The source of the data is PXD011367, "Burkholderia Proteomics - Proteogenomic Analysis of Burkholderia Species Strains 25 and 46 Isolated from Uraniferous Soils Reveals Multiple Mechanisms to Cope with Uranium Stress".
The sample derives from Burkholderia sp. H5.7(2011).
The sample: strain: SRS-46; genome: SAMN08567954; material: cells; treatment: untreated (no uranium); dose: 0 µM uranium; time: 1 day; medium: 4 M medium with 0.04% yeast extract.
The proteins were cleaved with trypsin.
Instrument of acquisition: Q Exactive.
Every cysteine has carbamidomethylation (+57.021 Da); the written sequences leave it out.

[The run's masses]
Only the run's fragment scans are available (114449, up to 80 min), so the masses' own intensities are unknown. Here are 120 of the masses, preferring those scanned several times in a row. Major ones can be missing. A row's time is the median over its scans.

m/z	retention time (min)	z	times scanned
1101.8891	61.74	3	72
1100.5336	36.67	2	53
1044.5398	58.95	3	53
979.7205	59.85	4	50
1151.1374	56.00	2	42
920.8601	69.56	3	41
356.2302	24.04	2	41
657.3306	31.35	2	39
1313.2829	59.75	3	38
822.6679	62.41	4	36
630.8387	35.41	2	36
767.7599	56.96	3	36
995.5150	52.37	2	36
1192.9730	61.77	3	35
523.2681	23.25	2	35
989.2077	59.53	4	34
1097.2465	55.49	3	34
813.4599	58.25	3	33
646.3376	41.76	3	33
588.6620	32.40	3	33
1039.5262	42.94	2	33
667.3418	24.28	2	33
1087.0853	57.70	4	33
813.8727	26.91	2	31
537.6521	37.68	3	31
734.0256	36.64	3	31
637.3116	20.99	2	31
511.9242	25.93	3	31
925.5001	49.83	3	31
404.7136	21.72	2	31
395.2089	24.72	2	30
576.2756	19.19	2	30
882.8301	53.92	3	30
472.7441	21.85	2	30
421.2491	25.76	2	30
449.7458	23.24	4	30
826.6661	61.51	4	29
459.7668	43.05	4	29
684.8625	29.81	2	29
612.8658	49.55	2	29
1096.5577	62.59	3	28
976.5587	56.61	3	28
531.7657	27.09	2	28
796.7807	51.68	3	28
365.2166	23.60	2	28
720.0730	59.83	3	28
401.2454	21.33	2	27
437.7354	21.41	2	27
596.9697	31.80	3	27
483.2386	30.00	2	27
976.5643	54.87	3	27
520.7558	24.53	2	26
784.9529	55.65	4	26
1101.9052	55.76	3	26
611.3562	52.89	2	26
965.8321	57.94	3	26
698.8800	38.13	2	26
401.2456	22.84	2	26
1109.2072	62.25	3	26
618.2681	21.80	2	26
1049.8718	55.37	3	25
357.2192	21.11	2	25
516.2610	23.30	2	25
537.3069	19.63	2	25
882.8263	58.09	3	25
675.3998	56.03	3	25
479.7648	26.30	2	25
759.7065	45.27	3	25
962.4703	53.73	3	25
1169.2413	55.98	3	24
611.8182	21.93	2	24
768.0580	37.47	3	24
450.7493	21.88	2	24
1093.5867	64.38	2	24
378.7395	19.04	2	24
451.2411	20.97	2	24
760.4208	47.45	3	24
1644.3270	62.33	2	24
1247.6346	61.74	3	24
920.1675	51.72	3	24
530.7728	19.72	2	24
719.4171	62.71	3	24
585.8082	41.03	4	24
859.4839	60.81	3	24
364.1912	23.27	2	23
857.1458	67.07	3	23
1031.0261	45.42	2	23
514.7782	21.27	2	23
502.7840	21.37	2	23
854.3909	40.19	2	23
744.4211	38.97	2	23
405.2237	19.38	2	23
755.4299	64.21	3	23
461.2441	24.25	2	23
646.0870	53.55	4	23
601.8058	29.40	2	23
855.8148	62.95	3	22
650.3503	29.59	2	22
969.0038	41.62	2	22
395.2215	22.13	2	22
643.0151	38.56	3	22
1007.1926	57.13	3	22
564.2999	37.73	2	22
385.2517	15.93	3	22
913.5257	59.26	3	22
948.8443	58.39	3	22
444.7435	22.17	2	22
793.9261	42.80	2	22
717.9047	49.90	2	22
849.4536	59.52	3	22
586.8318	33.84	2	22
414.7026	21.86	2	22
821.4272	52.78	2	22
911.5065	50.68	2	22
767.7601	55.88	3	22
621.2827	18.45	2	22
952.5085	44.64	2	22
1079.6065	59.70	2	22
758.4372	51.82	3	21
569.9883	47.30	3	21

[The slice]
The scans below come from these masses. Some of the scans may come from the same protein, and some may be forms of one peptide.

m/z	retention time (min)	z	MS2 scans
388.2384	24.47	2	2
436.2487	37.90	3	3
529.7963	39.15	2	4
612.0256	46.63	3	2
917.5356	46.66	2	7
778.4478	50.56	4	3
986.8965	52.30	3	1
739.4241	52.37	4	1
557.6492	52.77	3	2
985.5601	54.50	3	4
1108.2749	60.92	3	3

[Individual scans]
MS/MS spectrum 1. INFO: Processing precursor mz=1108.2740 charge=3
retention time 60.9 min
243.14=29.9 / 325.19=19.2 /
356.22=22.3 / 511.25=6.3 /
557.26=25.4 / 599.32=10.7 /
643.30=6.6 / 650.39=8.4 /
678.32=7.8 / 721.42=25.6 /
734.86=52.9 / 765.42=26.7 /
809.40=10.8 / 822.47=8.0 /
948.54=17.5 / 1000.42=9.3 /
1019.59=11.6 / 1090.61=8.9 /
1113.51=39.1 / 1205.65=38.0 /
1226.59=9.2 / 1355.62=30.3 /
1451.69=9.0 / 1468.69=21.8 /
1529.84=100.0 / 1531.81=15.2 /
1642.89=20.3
Ions assigned:
y5: 650.39
y6: 721.42
y8: 948.54
y9: 1019.59
y10: 1090.61
y11: 1205.65
y14: 1529.84
y14(2+): 765.42
y15: 1642.89
b2: 243.14
b3: 356.22
b13: 1355.62
b14: 1468.69
y29-18(2+): 1531.81
b14-17: 1451.69
int(LPN): 325.19
int(PNIDA): 511.25
Matches: {"EILPDSTLEGDANLLVLPNIDAANIAYNLLK": "highly likely"}
Source protein: Malate dehydrogenase (WJ53_16105, A0AB73FU12, Burkholderia ubonensis)

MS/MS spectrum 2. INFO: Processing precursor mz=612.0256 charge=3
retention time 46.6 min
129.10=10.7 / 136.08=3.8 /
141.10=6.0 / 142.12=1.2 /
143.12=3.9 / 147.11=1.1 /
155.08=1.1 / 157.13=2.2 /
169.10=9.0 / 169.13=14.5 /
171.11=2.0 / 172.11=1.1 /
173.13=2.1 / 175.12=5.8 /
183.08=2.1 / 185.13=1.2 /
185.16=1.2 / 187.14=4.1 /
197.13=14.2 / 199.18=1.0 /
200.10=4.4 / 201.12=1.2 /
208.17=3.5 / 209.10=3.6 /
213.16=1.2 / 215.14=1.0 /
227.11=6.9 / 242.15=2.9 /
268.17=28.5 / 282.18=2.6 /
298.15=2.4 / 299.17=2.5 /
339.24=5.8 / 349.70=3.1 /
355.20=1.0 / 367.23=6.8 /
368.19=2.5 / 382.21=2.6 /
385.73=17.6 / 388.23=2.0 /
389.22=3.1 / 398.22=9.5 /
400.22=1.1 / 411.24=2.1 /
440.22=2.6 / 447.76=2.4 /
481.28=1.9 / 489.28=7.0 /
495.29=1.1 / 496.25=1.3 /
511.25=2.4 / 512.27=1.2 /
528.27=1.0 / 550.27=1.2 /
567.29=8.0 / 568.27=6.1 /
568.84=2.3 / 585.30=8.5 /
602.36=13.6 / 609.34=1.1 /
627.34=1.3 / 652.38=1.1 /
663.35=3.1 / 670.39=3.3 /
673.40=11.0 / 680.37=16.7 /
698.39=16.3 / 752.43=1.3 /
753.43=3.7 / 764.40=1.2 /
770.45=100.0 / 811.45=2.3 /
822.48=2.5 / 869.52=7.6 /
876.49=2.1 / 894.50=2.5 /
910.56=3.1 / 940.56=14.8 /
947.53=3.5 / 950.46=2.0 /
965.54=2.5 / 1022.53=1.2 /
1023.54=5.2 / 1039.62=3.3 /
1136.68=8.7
Ions assigned:
y1: 175.12
y3: 388.23
y4: 489.28
y5: 602.36
y6: 673.40
y7: 770.45
y7(2+): 385.73
y8: 869.52
b2: 200.10
b11: 965.54
y7-18: 752.43
y7-17: 753.43
b2-17: 183.08
b11-18: 947.53
a2: 172.11
int(AAV): 242.15
int(GIP): 268.17
int(PAL): 282.18
int(AVAG): 299.17
int(GIPV): 367.23
Matches: {"QAAVAGGIPVTVPALTVNR": "highly likely"}
Source protein: Acetyl-CoA acetyltransferase (WJ35_21195, A0A1B4LK76, Burkholderia ubonensis)

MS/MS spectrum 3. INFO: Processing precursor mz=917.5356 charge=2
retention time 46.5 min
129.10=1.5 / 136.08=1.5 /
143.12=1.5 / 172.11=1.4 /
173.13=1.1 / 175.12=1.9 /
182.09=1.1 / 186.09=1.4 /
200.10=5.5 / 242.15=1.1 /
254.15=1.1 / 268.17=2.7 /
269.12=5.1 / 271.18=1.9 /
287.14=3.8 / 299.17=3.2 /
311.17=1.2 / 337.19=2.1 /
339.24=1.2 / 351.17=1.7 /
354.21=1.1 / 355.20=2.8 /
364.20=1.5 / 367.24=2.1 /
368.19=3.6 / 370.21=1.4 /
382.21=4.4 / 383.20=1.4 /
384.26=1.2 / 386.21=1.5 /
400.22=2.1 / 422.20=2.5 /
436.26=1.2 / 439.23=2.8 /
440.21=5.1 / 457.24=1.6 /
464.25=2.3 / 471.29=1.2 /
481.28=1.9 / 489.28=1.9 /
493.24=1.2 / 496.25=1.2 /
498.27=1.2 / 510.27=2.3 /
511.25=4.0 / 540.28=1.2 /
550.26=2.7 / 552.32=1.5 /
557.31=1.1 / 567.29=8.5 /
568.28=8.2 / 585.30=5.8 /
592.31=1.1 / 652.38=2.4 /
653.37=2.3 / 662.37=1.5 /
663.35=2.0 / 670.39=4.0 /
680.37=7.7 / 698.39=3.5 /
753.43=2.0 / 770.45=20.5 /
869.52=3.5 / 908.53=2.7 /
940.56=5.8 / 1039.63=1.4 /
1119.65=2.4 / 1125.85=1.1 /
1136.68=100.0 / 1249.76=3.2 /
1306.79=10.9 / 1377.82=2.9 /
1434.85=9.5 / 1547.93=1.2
Same neutral mass as scan 2, at another charge and at about the same time. Shared peaks include that scan's b2, y1, y4, y7 and y8.
Ions assigned:
y1: 175.12
y4: 489.28
y7: 770.45
y8: 869.52
b2: 200.10
b4: 370.21
b6: 498.27
y7-17: 753.43
b2-18: 182.09
a2: 172.11
precursor-18(2+): 908.53
Matches: {"QAAVAGGIPVTVPALTVNR": "highly likely"}
Source protein: Acetyl-CoA acetyltransferase (WJ35_21195, A0A1B4LK76, Burkholderia ubonensis)

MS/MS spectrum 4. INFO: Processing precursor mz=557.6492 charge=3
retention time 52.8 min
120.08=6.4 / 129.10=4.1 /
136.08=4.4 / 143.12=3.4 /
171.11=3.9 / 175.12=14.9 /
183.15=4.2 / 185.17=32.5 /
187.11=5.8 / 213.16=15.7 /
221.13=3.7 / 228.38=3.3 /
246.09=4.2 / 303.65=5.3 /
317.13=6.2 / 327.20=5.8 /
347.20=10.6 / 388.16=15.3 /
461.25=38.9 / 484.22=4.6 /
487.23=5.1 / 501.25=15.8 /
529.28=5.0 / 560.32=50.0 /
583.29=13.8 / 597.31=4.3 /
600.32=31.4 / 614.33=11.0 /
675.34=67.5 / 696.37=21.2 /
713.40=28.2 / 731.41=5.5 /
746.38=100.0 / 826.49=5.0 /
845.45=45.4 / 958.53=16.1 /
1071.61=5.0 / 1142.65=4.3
Ions assigned:
y1: 175.12
y3: 347.20
y4: 461.25
y5: 560.32
y6: 675.34
y7: 746.38
y8: 845.45
y9: 958.53
y10: 1071.61
y11: 1142.65
b2: 213.16
b3: 327.20
b5: 529.28
b6: 600.32
b7: 713.40
b8: 826.49
b6-17: 583.29
b7-17: 696.37
a2: 185.17
int(VA-28): 143.12
int(VA): 171.11
int(NM): 246.09
int(NMA): 317.13
int(NMAA): 388.16
Matches: {"IVNMAALLVADVNATR": "almost certain"}
Source protein: Malate dehydrogenase (WJ53_16105, A0AB73FU12, Burkholderia ubonensis)

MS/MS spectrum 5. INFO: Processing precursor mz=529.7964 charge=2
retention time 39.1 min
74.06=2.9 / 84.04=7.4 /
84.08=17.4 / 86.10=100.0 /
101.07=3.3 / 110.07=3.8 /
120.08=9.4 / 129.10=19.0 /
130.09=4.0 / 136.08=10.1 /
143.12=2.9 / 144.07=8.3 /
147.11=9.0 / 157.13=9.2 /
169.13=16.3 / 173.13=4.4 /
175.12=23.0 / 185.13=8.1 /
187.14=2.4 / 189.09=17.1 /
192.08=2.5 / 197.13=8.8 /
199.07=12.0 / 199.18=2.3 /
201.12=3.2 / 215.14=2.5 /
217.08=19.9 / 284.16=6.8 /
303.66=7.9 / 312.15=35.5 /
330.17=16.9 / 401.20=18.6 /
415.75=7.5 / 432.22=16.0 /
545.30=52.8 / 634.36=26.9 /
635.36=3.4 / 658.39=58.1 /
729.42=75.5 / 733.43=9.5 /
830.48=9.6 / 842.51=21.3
Ions assigned:
y1: 175.12
y3: 432.22
y4: 545.30
y5: 658.39
y6: 729.42
y7: 842.51
b2: 217.08
b3: 330.17
b4: 401.20
b2-18: 199.07
b3-18: 312.15
a2: 189.09
int(LA-28): 157.13
int(LA): 185.13
int(TL-28): 187.14
int(TL-18): 197.13
int(TL): 215.14
Imm-T: 74.06
Imm-E-18: 84.04
Imm-L/I: 86.10
Imm-Q: 101.07
Matches: {"DTLAILQER": "almost certain"}
Source protein: Malate dehydrogenase (WJ53_16105, A0AB73FU12, Burkholderia ubonensis)

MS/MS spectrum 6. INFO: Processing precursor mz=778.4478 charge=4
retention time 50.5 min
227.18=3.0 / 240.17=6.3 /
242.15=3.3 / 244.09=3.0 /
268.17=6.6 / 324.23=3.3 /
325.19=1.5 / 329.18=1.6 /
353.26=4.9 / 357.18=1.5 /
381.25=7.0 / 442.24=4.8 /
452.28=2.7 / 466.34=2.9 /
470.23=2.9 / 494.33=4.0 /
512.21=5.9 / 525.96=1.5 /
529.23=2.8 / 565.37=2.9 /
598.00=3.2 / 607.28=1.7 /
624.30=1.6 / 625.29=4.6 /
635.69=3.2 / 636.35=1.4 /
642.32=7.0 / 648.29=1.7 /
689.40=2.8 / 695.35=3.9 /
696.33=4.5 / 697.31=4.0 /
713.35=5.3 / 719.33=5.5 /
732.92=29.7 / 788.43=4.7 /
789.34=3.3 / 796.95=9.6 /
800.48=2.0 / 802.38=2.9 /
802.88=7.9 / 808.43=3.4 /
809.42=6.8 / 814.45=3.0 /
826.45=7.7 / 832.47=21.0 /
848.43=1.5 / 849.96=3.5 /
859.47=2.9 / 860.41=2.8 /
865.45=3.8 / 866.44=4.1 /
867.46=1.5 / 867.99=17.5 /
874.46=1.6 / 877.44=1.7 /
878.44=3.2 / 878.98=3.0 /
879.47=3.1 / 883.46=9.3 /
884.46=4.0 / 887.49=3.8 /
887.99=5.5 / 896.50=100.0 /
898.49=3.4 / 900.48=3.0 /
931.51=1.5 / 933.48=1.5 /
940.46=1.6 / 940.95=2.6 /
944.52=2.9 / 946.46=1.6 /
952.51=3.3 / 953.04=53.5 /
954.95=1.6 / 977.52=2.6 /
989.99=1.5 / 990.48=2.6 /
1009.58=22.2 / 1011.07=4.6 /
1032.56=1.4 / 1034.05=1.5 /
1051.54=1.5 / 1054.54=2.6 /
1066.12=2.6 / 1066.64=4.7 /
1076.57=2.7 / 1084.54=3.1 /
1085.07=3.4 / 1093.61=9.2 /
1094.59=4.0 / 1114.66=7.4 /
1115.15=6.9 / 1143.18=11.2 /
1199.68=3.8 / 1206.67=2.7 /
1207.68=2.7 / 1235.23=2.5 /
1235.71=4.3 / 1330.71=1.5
Ions assigned:
y6: 689.40
y9: 1032.56
y13(2+): 732.92
y14(2+): 796.95
y15(2+): 832.47
y16(2+): 867.99
y17(2+): 896.50
y17(3+): 598.00
y18(2+): 953.04
y18(3+): 635.69
y19(2+): 1009.58
y20(2+): 1066.12
y21(2+): 1114.66
y22(2+): 1143.18
y23(2+): 1199.68
y24(2+): 1235.23
b6: 529.23
b7: 642.32
b8: 713.35
b9: 826.45
b10: 883.46
b12: 1093.61
b13: 1206.67
y14-17(2+): 788.43
y16-17(2+): 859.47
y17-18(2+): 887.49
y17-17(2+): 887.99
y18-17(2+): 944.52
b6-17: 512.21
b7-18: 624.30
b7-17: 625.29
b8-18: 695.35
b8-17: 696.33
b9-18: 808.43
b9-17: 809.42
b10-18: 865.45
b10-17: 866.44
b12-17: 1076.57
int(IL): 227.18
int(AIG): 242.15
int(IGP): 268.17
int(PIL): 324.23
int(QPV): 325.19
int(IGPI): 381.25
int(PILLG): 494.33
int(PILLGA): 565.37
b13 isotope: 1207.68
Matches: {"TAAGNNIAIGPILLGAAQPVHVLTESATVRR": "almost certain"}
Source protein: Malate dehydrogenase (WJ53_16105, A0AB73FU12, Burkholderia ubonensis)

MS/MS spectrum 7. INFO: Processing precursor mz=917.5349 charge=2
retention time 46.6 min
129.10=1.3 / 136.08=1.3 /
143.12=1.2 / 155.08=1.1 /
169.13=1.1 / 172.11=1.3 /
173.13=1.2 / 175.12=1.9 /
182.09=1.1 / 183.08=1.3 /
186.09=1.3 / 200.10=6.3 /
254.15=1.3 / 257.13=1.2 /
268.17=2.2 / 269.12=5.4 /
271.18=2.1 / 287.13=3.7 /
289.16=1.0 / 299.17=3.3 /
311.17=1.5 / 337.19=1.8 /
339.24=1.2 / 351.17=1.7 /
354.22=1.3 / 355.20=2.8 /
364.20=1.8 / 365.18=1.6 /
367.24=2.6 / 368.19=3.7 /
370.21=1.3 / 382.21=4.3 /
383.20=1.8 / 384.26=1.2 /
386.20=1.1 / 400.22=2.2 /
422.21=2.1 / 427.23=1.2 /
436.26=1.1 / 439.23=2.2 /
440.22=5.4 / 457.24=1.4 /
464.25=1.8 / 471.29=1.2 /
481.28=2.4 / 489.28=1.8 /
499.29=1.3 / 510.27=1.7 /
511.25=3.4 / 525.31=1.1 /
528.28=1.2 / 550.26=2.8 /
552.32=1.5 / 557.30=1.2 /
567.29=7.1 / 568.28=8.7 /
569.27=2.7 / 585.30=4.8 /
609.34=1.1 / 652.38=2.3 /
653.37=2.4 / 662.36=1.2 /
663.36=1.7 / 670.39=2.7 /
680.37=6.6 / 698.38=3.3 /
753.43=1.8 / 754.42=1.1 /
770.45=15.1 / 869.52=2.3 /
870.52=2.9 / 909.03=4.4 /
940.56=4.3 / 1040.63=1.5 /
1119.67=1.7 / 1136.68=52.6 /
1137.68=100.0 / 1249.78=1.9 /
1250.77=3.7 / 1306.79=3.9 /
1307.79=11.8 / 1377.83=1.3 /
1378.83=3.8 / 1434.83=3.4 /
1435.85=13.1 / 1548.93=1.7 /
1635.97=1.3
Same neutral mass as scan 2, in a different charge state and at about the same time. Shared peaks include scan 2's b2, y1, y4, y7 and y8.
Ions assigned:
y1: 175.12
y2: 289.16
y4: 489.28
y7: 770.45
y8: 869.52
b2: 200.10
b4: 370.21
y7-17: 753.43
b2-18: 182.09
b2-17: 183.08
a2: 172.11
precursor-17(2+): 909.03
Matches: {"QAAVAGGIPVTVPALTVNR": "highly likely"}
Source protein: Acetyl-CoA acetyltransferase (WJ35_21195, A0A1B4LK76, Burkholderia ubonensis)

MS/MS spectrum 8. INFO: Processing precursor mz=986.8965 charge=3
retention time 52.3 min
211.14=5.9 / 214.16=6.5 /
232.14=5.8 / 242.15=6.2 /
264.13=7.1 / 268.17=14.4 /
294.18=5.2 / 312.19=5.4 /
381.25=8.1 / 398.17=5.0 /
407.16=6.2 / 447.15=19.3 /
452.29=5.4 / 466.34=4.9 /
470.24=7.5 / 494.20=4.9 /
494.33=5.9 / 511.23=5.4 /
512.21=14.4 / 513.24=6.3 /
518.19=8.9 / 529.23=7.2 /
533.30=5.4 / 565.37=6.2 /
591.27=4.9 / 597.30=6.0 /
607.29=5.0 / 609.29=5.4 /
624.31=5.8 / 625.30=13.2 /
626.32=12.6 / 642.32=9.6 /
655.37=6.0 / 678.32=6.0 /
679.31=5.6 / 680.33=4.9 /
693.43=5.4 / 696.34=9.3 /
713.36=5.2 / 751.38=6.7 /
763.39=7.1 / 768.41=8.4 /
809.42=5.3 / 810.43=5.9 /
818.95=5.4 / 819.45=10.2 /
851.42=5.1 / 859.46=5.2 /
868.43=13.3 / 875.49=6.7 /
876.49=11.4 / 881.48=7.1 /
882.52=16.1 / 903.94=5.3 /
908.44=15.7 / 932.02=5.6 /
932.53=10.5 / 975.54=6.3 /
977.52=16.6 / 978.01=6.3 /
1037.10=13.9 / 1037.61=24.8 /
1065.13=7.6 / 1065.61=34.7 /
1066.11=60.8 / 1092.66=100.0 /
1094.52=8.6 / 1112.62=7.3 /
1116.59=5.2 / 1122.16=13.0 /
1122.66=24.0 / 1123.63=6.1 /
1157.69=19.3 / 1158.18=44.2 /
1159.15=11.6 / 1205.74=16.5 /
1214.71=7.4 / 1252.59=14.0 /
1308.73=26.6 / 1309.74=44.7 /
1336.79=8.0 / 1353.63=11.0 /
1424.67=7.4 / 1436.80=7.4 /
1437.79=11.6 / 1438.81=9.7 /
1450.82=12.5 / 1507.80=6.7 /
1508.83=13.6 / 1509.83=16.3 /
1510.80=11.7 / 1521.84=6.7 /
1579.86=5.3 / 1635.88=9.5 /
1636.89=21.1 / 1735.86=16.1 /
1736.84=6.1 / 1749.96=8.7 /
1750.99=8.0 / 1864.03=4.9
Ions assigned:
y5: 533.30
y7: 763.39
y8: 876.49
y9: 975.54
y10: 1112.62
y12: 1308.73
y13: 1437.79
y14: 1508.83
y15: 1579.86
y16: 1636.89
y16(2+): 818.95
y17: 1749.96
y17(2+): 875.49
y18(2+): 932.02
y20(2+): 1037.10
y21(2+): 1065.61
y22(2+): 1122.16
y23(2+): 1157.69
b6: 529.23
b7: 642.32
b8: 713.36
y8-17: 859.46
y16-17(2+): 810.43
b5-17: 398.17
b6-18: 511.23
b6-17: 512.21
b7-18: 624.31
b7-17: 625.30
b8-17: 696.34
b9-17: 809.42
int(AIG): 242.15
int(IGP): 268.17
int(IGPI): 381.25
int(PILLG): 494.33
int(PILLGA): 565.37
y16(2+) isotope: 819.45
y18(2+) isotope: 932.53
y20(2+) isotope: 1037.61
y21(2+) isotope: 1066.11
y22(2+) isotope: 1122.66
y12 isotope: 1309.74
y14 isotope: 1509.83
Matches: {"TAAGNNIAIGPILLGAAEPVHVLTESATVR isolated at M+3": "highly likely"}
Source protein: Malate dehydrogenase (WJ53_16105, A0AB73FU12, Burkholderia ubonensis) (or a close relative)

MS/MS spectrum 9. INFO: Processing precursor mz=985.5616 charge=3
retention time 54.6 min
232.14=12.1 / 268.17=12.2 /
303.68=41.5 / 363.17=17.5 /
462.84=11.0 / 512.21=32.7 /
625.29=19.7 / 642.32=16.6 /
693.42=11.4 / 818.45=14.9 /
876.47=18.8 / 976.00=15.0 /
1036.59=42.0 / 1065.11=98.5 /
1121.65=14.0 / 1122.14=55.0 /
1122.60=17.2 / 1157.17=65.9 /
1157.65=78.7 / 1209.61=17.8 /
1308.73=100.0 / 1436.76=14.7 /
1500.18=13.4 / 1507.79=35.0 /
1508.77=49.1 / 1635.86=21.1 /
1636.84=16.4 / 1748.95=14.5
Compared with scan 6, this peptide measures about 156.10 Da lighter. Shared peaks include that scan's b7. Shifted by that mass, divided by the ion's charge: scan 6's y9 to 876.47 (y8 here), y17(2+) to 818.45 (y16(2+) here), y22(2+) to 1065.11 (y21(2+) here), y23(2+) to 1121.65 (y22(2+) here), y24(2+) to 1157.17 (y23(2+) here).
Ions assigned:
y8: 876.47
y12: 1308.73
y16: 1635.86
y16(2+): 818.45
y17: 1748.95
y20(2+): 1036.59
y21(2+): 1065.11
y22(2+): 1121.65
y23(2+): 1157.17
b7: 642.32
b6-17: 512.21
b7-17: 625.29
int(IGP): 268.17
Matches: {"TAAGNNIAIGPILLGAAQPVHVLTESATVR": "highly likely"}
Source protein: Malate dehydrogenase (WJ53_16105, A0AB73FU12, Burkholderia ubonensis)

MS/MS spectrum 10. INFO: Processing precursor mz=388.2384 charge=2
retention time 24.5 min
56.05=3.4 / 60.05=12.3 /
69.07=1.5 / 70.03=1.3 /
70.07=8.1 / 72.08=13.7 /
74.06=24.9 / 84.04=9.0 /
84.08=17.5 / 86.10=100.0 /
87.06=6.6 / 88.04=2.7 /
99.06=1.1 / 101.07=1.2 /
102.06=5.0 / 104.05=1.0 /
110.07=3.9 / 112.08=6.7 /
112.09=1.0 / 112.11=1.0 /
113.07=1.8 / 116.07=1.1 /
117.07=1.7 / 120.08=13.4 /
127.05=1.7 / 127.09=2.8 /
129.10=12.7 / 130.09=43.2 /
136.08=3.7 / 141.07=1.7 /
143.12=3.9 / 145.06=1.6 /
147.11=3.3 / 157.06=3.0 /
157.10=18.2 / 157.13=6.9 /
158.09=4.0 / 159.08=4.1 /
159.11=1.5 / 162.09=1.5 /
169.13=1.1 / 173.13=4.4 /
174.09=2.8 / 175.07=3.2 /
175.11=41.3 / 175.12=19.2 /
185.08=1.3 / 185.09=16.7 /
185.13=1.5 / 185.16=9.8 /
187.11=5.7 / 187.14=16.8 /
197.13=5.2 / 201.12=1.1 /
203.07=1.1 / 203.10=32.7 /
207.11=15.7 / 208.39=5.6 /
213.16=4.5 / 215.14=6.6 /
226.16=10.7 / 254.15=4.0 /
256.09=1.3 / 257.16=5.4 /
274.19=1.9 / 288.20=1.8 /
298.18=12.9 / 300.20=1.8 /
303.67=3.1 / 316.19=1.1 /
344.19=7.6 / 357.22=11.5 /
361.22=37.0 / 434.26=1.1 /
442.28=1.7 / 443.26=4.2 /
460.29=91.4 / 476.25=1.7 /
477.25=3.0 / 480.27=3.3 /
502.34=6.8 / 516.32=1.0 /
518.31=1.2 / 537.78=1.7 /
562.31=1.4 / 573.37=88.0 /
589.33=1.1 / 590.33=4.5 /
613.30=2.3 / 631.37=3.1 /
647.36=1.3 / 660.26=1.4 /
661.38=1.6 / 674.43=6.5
Ions assigned:
y1: 175.12
y2: 288.20
y4: 502.34
y5: 573.37
y6: 674.43
b2: 203.10
y1-17: 158.09
b2-18: 185.09
a1: 74.06
a2: 175.11
Imm-L/I: 86.10
Imm-R-17: 112.09
Matches: {"TTAITLR": "highly likely"}
Source protein: Monooxygenase (VL15_11170, A0A0J6A0G8, Burkholderia cepacia)

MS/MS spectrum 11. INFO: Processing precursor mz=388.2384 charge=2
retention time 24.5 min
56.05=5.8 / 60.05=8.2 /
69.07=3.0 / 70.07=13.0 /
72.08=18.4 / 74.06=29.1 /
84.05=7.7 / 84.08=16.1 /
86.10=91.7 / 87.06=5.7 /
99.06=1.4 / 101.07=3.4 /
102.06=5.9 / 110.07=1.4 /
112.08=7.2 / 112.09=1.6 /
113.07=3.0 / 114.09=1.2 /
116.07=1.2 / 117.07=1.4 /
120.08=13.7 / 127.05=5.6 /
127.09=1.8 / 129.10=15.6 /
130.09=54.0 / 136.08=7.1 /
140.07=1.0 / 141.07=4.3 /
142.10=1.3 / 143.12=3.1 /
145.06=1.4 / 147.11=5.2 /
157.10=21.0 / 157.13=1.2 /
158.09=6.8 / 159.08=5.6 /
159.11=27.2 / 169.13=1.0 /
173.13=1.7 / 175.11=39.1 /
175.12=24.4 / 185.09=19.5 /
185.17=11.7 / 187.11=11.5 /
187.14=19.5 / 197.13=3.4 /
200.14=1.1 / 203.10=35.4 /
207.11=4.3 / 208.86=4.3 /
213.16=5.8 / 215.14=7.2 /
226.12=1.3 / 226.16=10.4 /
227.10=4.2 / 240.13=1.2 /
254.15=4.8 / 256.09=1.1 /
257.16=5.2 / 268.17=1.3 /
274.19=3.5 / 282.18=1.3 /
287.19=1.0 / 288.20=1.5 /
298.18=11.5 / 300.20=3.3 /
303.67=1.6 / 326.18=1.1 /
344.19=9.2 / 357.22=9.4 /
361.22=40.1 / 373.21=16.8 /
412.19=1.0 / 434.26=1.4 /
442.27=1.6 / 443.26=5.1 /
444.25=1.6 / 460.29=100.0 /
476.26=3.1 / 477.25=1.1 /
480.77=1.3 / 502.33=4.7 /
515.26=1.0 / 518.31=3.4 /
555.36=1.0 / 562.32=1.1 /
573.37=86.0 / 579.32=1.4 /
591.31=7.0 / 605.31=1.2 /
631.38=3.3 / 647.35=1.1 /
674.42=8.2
The same precursor as scan 10 and at about the same time. Recurring here: scan 10's b2, y1, y2, y4, y5 and y6.
Ions assigned:
y1: 175.12
y2: 288.20
y4: 502.33
y5: 573.37
y5(2+): 287.19
y6: 674.42
b2: 203.10
y1-17: 158.09
b2-18: 185.09
a1: 74.06
a2: 175.11
Imm-L/I: 86.10
Imm-R-17: 112.09
Matches: {"TTAITLR": "highly likely"}
Source protein: Monooxygenase (VL15_11170, A0A0J6A0G8, Burkholderia cepacia)

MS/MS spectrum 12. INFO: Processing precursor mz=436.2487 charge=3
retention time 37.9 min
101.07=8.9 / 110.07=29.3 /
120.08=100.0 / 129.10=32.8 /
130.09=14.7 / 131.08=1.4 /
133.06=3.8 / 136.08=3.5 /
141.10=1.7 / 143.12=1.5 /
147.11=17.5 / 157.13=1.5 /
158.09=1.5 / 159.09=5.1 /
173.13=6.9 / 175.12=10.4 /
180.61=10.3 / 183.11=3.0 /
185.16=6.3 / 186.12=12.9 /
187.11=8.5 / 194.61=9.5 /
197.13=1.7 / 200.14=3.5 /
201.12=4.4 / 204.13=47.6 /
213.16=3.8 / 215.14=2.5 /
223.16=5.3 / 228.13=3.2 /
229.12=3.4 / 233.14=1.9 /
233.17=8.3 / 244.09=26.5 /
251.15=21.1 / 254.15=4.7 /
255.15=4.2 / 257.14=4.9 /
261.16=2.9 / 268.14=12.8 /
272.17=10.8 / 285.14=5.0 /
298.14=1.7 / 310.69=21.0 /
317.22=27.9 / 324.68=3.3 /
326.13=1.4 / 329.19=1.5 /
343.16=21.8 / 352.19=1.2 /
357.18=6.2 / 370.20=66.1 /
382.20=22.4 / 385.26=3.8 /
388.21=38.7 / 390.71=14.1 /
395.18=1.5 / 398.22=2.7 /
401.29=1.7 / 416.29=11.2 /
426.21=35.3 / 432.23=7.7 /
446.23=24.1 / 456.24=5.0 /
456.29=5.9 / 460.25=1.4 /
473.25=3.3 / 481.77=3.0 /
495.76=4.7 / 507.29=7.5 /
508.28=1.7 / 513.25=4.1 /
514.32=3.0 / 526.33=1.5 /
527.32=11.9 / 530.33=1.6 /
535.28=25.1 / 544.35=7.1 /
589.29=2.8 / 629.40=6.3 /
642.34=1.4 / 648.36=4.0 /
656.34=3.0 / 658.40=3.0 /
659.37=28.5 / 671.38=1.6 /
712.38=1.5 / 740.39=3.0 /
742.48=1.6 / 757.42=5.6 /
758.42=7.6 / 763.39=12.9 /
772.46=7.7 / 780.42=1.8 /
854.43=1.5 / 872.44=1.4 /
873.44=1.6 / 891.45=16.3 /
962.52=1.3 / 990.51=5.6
Ions assigned:
y1: 147.11
y2: 204.13
y3: 317.22
y4: 416.29
y5: 544.35
y6: 659.37
y7: 772.46
b2: 251.15
b3: 388.21
b3(2+): 194.61
b4: 535.28
b4(2+): 268.14
b5: 648.36
b5(2+): 324.68
b6: 763.39
b6(2+): 382.20
b7: 891.45
b7(2+): 446.23
b8: 990.51
b8(2+): 495.76
y1-18: 129.10
y1-17: 130.09
y2-18: 186.12
y2-17: 187.11
y5-17: 527.32
y6-17: 642.34
b2-18: 233.14
b3-18: 370.20
b7-18: 873.44
a2: 223.16
a4: 507.29
int(VI-28): 185.16
int(QV-28): 200.14
int(ID-28): 201.12
int(VI): 213.16
int(QV): 228.13
int(ID): 229.12
int(FI-28): 233.17
int(DQ): 244.09
int(HF-28): 257.14
int(FI): 261.16
int(HF): 285.14
int(DQV): 343.16
int(IDQ): 357.18
int(LHF): 398.22
int(HFID): 513.25
Imm-Q: 101.07
Imm-H: 110.07
Imm-F: 120.08
Matches: {"HLHFIDQVIGK": "almost certain"}
Source protein: Malate dehydrogenase (WJ53_16105, A0AB73FU12, Burkholderia ubonensis)

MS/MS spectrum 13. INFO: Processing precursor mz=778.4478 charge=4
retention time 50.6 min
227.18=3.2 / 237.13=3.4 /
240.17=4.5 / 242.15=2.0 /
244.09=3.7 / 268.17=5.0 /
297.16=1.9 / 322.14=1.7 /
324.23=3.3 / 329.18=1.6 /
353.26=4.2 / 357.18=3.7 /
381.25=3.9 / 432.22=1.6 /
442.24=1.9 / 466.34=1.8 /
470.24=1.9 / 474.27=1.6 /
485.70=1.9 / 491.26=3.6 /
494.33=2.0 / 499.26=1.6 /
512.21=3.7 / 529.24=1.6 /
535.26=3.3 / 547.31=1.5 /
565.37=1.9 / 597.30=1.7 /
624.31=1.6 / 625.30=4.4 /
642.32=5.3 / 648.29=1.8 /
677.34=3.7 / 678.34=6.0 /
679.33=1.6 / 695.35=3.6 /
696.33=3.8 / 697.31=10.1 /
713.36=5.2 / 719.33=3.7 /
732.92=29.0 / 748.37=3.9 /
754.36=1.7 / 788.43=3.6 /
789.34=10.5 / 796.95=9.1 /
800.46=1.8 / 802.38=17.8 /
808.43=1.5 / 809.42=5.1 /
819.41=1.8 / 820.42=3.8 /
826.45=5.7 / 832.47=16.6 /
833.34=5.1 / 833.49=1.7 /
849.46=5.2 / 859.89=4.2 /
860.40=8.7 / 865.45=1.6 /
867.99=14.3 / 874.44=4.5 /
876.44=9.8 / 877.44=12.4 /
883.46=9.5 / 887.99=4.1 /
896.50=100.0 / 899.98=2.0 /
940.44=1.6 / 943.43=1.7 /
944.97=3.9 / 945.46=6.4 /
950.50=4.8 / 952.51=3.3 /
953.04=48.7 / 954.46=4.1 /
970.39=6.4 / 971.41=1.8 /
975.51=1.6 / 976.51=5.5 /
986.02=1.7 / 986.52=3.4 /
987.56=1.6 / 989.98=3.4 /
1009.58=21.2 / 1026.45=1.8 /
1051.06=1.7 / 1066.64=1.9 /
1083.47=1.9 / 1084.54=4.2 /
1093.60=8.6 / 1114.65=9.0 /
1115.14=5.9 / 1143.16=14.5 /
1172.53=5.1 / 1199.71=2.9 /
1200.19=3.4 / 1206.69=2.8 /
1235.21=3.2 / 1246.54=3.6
Same precursor as scan 6 and at about the same time. Recurring here: that scan's y16(2+), y17(2+), y18(2+), y19(2+), y21(2+), y22(2+), y23(2+) and y24(2+).
Ions assigned:
y13(2+): 732.92
y14(2+): 796.95
y15(2+): 832.47
y16(2+): 867.99
y17(2+): 896.50
y18(2+): 953.04
y19(2+): 1009.58
y21(2+): 1114.65
y22(2+): 1143.16
y23(2+): 1199.71
y24(2+): 1235.21
b6: 529.24
b7: 642.32
b8: 713.36
b9: 826.45
b10: 883.46
b12: 1093.60
b13: 1206.69
y14-17(2+): 788.43
y17-17(2+): 887.99
b6-17: 512.21
b7-18: 624.31
b7-17: 625.30
b8-18: 695.35
b8-17: 696.33
b9-18: 808.43
b9-17: 809.42
b10-18: 865.45
int(IL): 227.18
int(AIG): 242.15
int(IGP): 268.17
int(AQP): 297.16
int(PIL): 324.23
int(IGPI): 381.25
int(PILLG): 494.33
int(PILLGA): 565.37
Matches: {"TAAGNNIAIGPILLGAAQPVHVLTESATVRR": "highly likely"}
Source protein: Malate dehydrogenase (WJ53_16105, A0AB73FU12, Burkholderia ubonensis)

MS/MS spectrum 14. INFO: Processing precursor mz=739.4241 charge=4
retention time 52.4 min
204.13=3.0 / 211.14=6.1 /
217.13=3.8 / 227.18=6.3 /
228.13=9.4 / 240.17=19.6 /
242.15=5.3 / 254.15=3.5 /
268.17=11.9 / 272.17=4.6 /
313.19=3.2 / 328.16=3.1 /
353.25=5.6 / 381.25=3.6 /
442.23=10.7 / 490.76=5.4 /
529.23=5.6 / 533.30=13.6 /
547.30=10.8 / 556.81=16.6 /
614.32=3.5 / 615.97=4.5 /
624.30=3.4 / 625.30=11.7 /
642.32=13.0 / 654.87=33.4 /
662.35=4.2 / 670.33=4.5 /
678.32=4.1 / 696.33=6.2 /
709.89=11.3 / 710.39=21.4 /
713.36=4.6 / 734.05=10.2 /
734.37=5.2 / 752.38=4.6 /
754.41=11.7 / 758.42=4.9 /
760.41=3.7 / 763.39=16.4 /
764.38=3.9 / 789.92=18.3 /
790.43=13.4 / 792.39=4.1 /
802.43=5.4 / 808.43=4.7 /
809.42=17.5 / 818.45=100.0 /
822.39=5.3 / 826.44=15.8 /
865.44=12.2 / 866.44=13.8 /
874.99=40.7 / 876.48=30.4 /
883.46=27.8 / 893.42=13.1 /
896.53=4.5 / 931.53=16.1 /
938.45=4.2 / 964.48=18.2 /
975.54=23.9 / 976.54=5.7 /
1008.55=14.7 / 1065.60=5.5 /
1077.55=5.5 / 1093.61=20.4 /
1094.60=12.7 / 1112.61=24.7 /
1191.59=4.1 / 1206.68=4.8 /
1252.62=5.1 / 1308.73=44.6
The same neutral mass as scan 9, in a different charge state, but 2 min earlier. The peaks in common include scan 9's b7, y8, y12 and y16(2+).
Ions assigned:
y5: 533.30
y6: 662.35
y7: 763.39
y8: 876.48
y9: 975.54
y10: 1112.61
y10(2+): 556.81
y12: 1308.73
y12(2+): 654.87
y14(2+): 754.41
y15(2+): 789.92
y16(2+): 818.45
y17(2+): 874.99
y18(2+): 931.53
b6: 529.23
b7: 642.32
b8: 713.36
b9: 826.44
b10: 883.46
b12: 1093.61
b13: 1206.68
y10-18: 1094.60
y13-18(2+): 709.89
y13-17(2+): 710.39
b7-18: 624.30
b7-17: 625.30
b8-17: 696.33
b9-18: 808.43
b9-17: 809.42
b10-18: 865.44
b10-17: 866.44
a12: 1065.60
int(PI): 211.14
int(IL): 227.18
int(NI): 228.13
int(AIG): 242.15
int(IGP): 268.17
int(GAAQ): 328.16
int(IGPI): 381.25
Matches: {"TAAGNNIAIGPILLGAAQPVHVLTESATVR": "almost certain"}
Source protein: Malate dehydrogenase (WJ53_16105, A0AB73FU12, Burkholderia ubonensis)

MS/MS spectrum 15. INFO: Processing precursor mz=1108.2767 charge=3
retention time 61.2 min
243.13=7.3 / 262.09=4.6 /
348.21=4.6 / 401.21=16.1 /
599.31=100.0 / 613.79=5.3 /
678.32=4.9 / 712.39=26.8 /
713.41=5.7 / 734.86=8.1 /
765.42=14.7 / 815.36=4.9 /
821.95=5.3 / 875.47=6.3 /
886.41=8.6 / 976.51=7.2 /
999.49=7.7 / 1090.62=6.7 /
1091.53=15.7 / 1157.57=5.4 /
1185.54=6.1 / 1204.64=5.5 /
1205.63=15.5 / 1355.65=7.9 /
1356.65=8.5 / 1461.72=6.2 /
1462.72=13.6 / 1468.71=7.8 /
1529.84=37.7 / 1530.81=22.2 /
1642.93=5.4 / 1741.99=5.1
Same precursor as scan 1 and at about the same time. Shared peaks include scan 1's b2, b14, y10, y11, y14, y14(2+) and y15.
Ions assigned:
y10: 1090.62
y11: 1205.63
y14: 1529.84
y14(2+): 765.42
y15: 1642.93
y15(2+): 821.95
y16: 1741.99
b2: 243.13
b13: 1355.65
b14: 1468.71
b13 isotope: 1356.65
Matches: {"EILPDSTLEGDANLLVLPNIDAANIAYNLLK": "highly likely"}
Source protein: Malate dehydrogenase (WJ53_16105, A0AB73FU12, Burkholderia ubonensis)

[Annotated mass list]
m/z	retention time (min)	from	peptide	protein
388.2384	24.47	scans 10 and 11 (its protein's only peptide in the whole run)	TTAITLR	Monooxygenase (A0A0J6A0G8) (rests on one peptide)
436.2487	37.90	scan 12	HLHFIDQVIGK	Malate dehydrogenase (A0AB73FU12)
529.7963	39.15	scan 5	DTLAILQER	Malate dehydrogenase (A0AB73FU12)
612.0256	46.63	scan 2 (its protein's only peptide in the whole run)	QAAVAGGIPVTVPALTVNR	Acetyl-CoA acetyltransferase (A0A1B4LK76) (rests on one peptide)
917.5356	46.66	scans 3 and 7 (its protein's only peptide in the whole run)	QAAVAGGIPVTVPALTVNR	Acetyl-CoA acetyltransferase (A0A1B4LK76) (rests on one peptide)
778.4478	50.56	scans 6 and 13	TAAGNNIAIGPILLGAAQPVHVLTESATVRR	Malate dehydrogenase (A0AB73FU12)
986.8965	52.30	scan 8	TAAGNNIAIGPILLGAAEPVHVLTESATVR isolated at M+3	Malate dehydrogenase (A0AB73FU12) (or a close relative)
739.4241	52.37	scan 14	TAAGNNIAIGPILLGAAQPVHVLTESATVR	Malate dehydrogenase (A0AB73FU12)
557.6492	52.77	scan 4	IVNMAALLVADVNATR	Malate dehydrogenase (A0AB73FU12)
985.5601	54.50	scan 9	TAAGNNIAIGPILLGAAQPVHVLTESATVR	Malate dehydrogenase (A0AB73FU12)
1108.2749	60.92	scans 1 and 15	EILPDSTLEGDANLLVLPNIDAANIAYNLLK	Malate dehydrogenase (A0AB73FU12)

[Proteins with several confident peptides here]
- Scans 1, 4, 5, 6, 8, 9, 12, 13, 14 and 15: 7 peptides of Malate dehydrogenase (WJ53_16105, A0AB73FU12, Burkholderia ubonensis). These scans cover residues 571-581, 658-666 and 689-766 of its 766 residues. 1 of the peptides could also come from a close relative.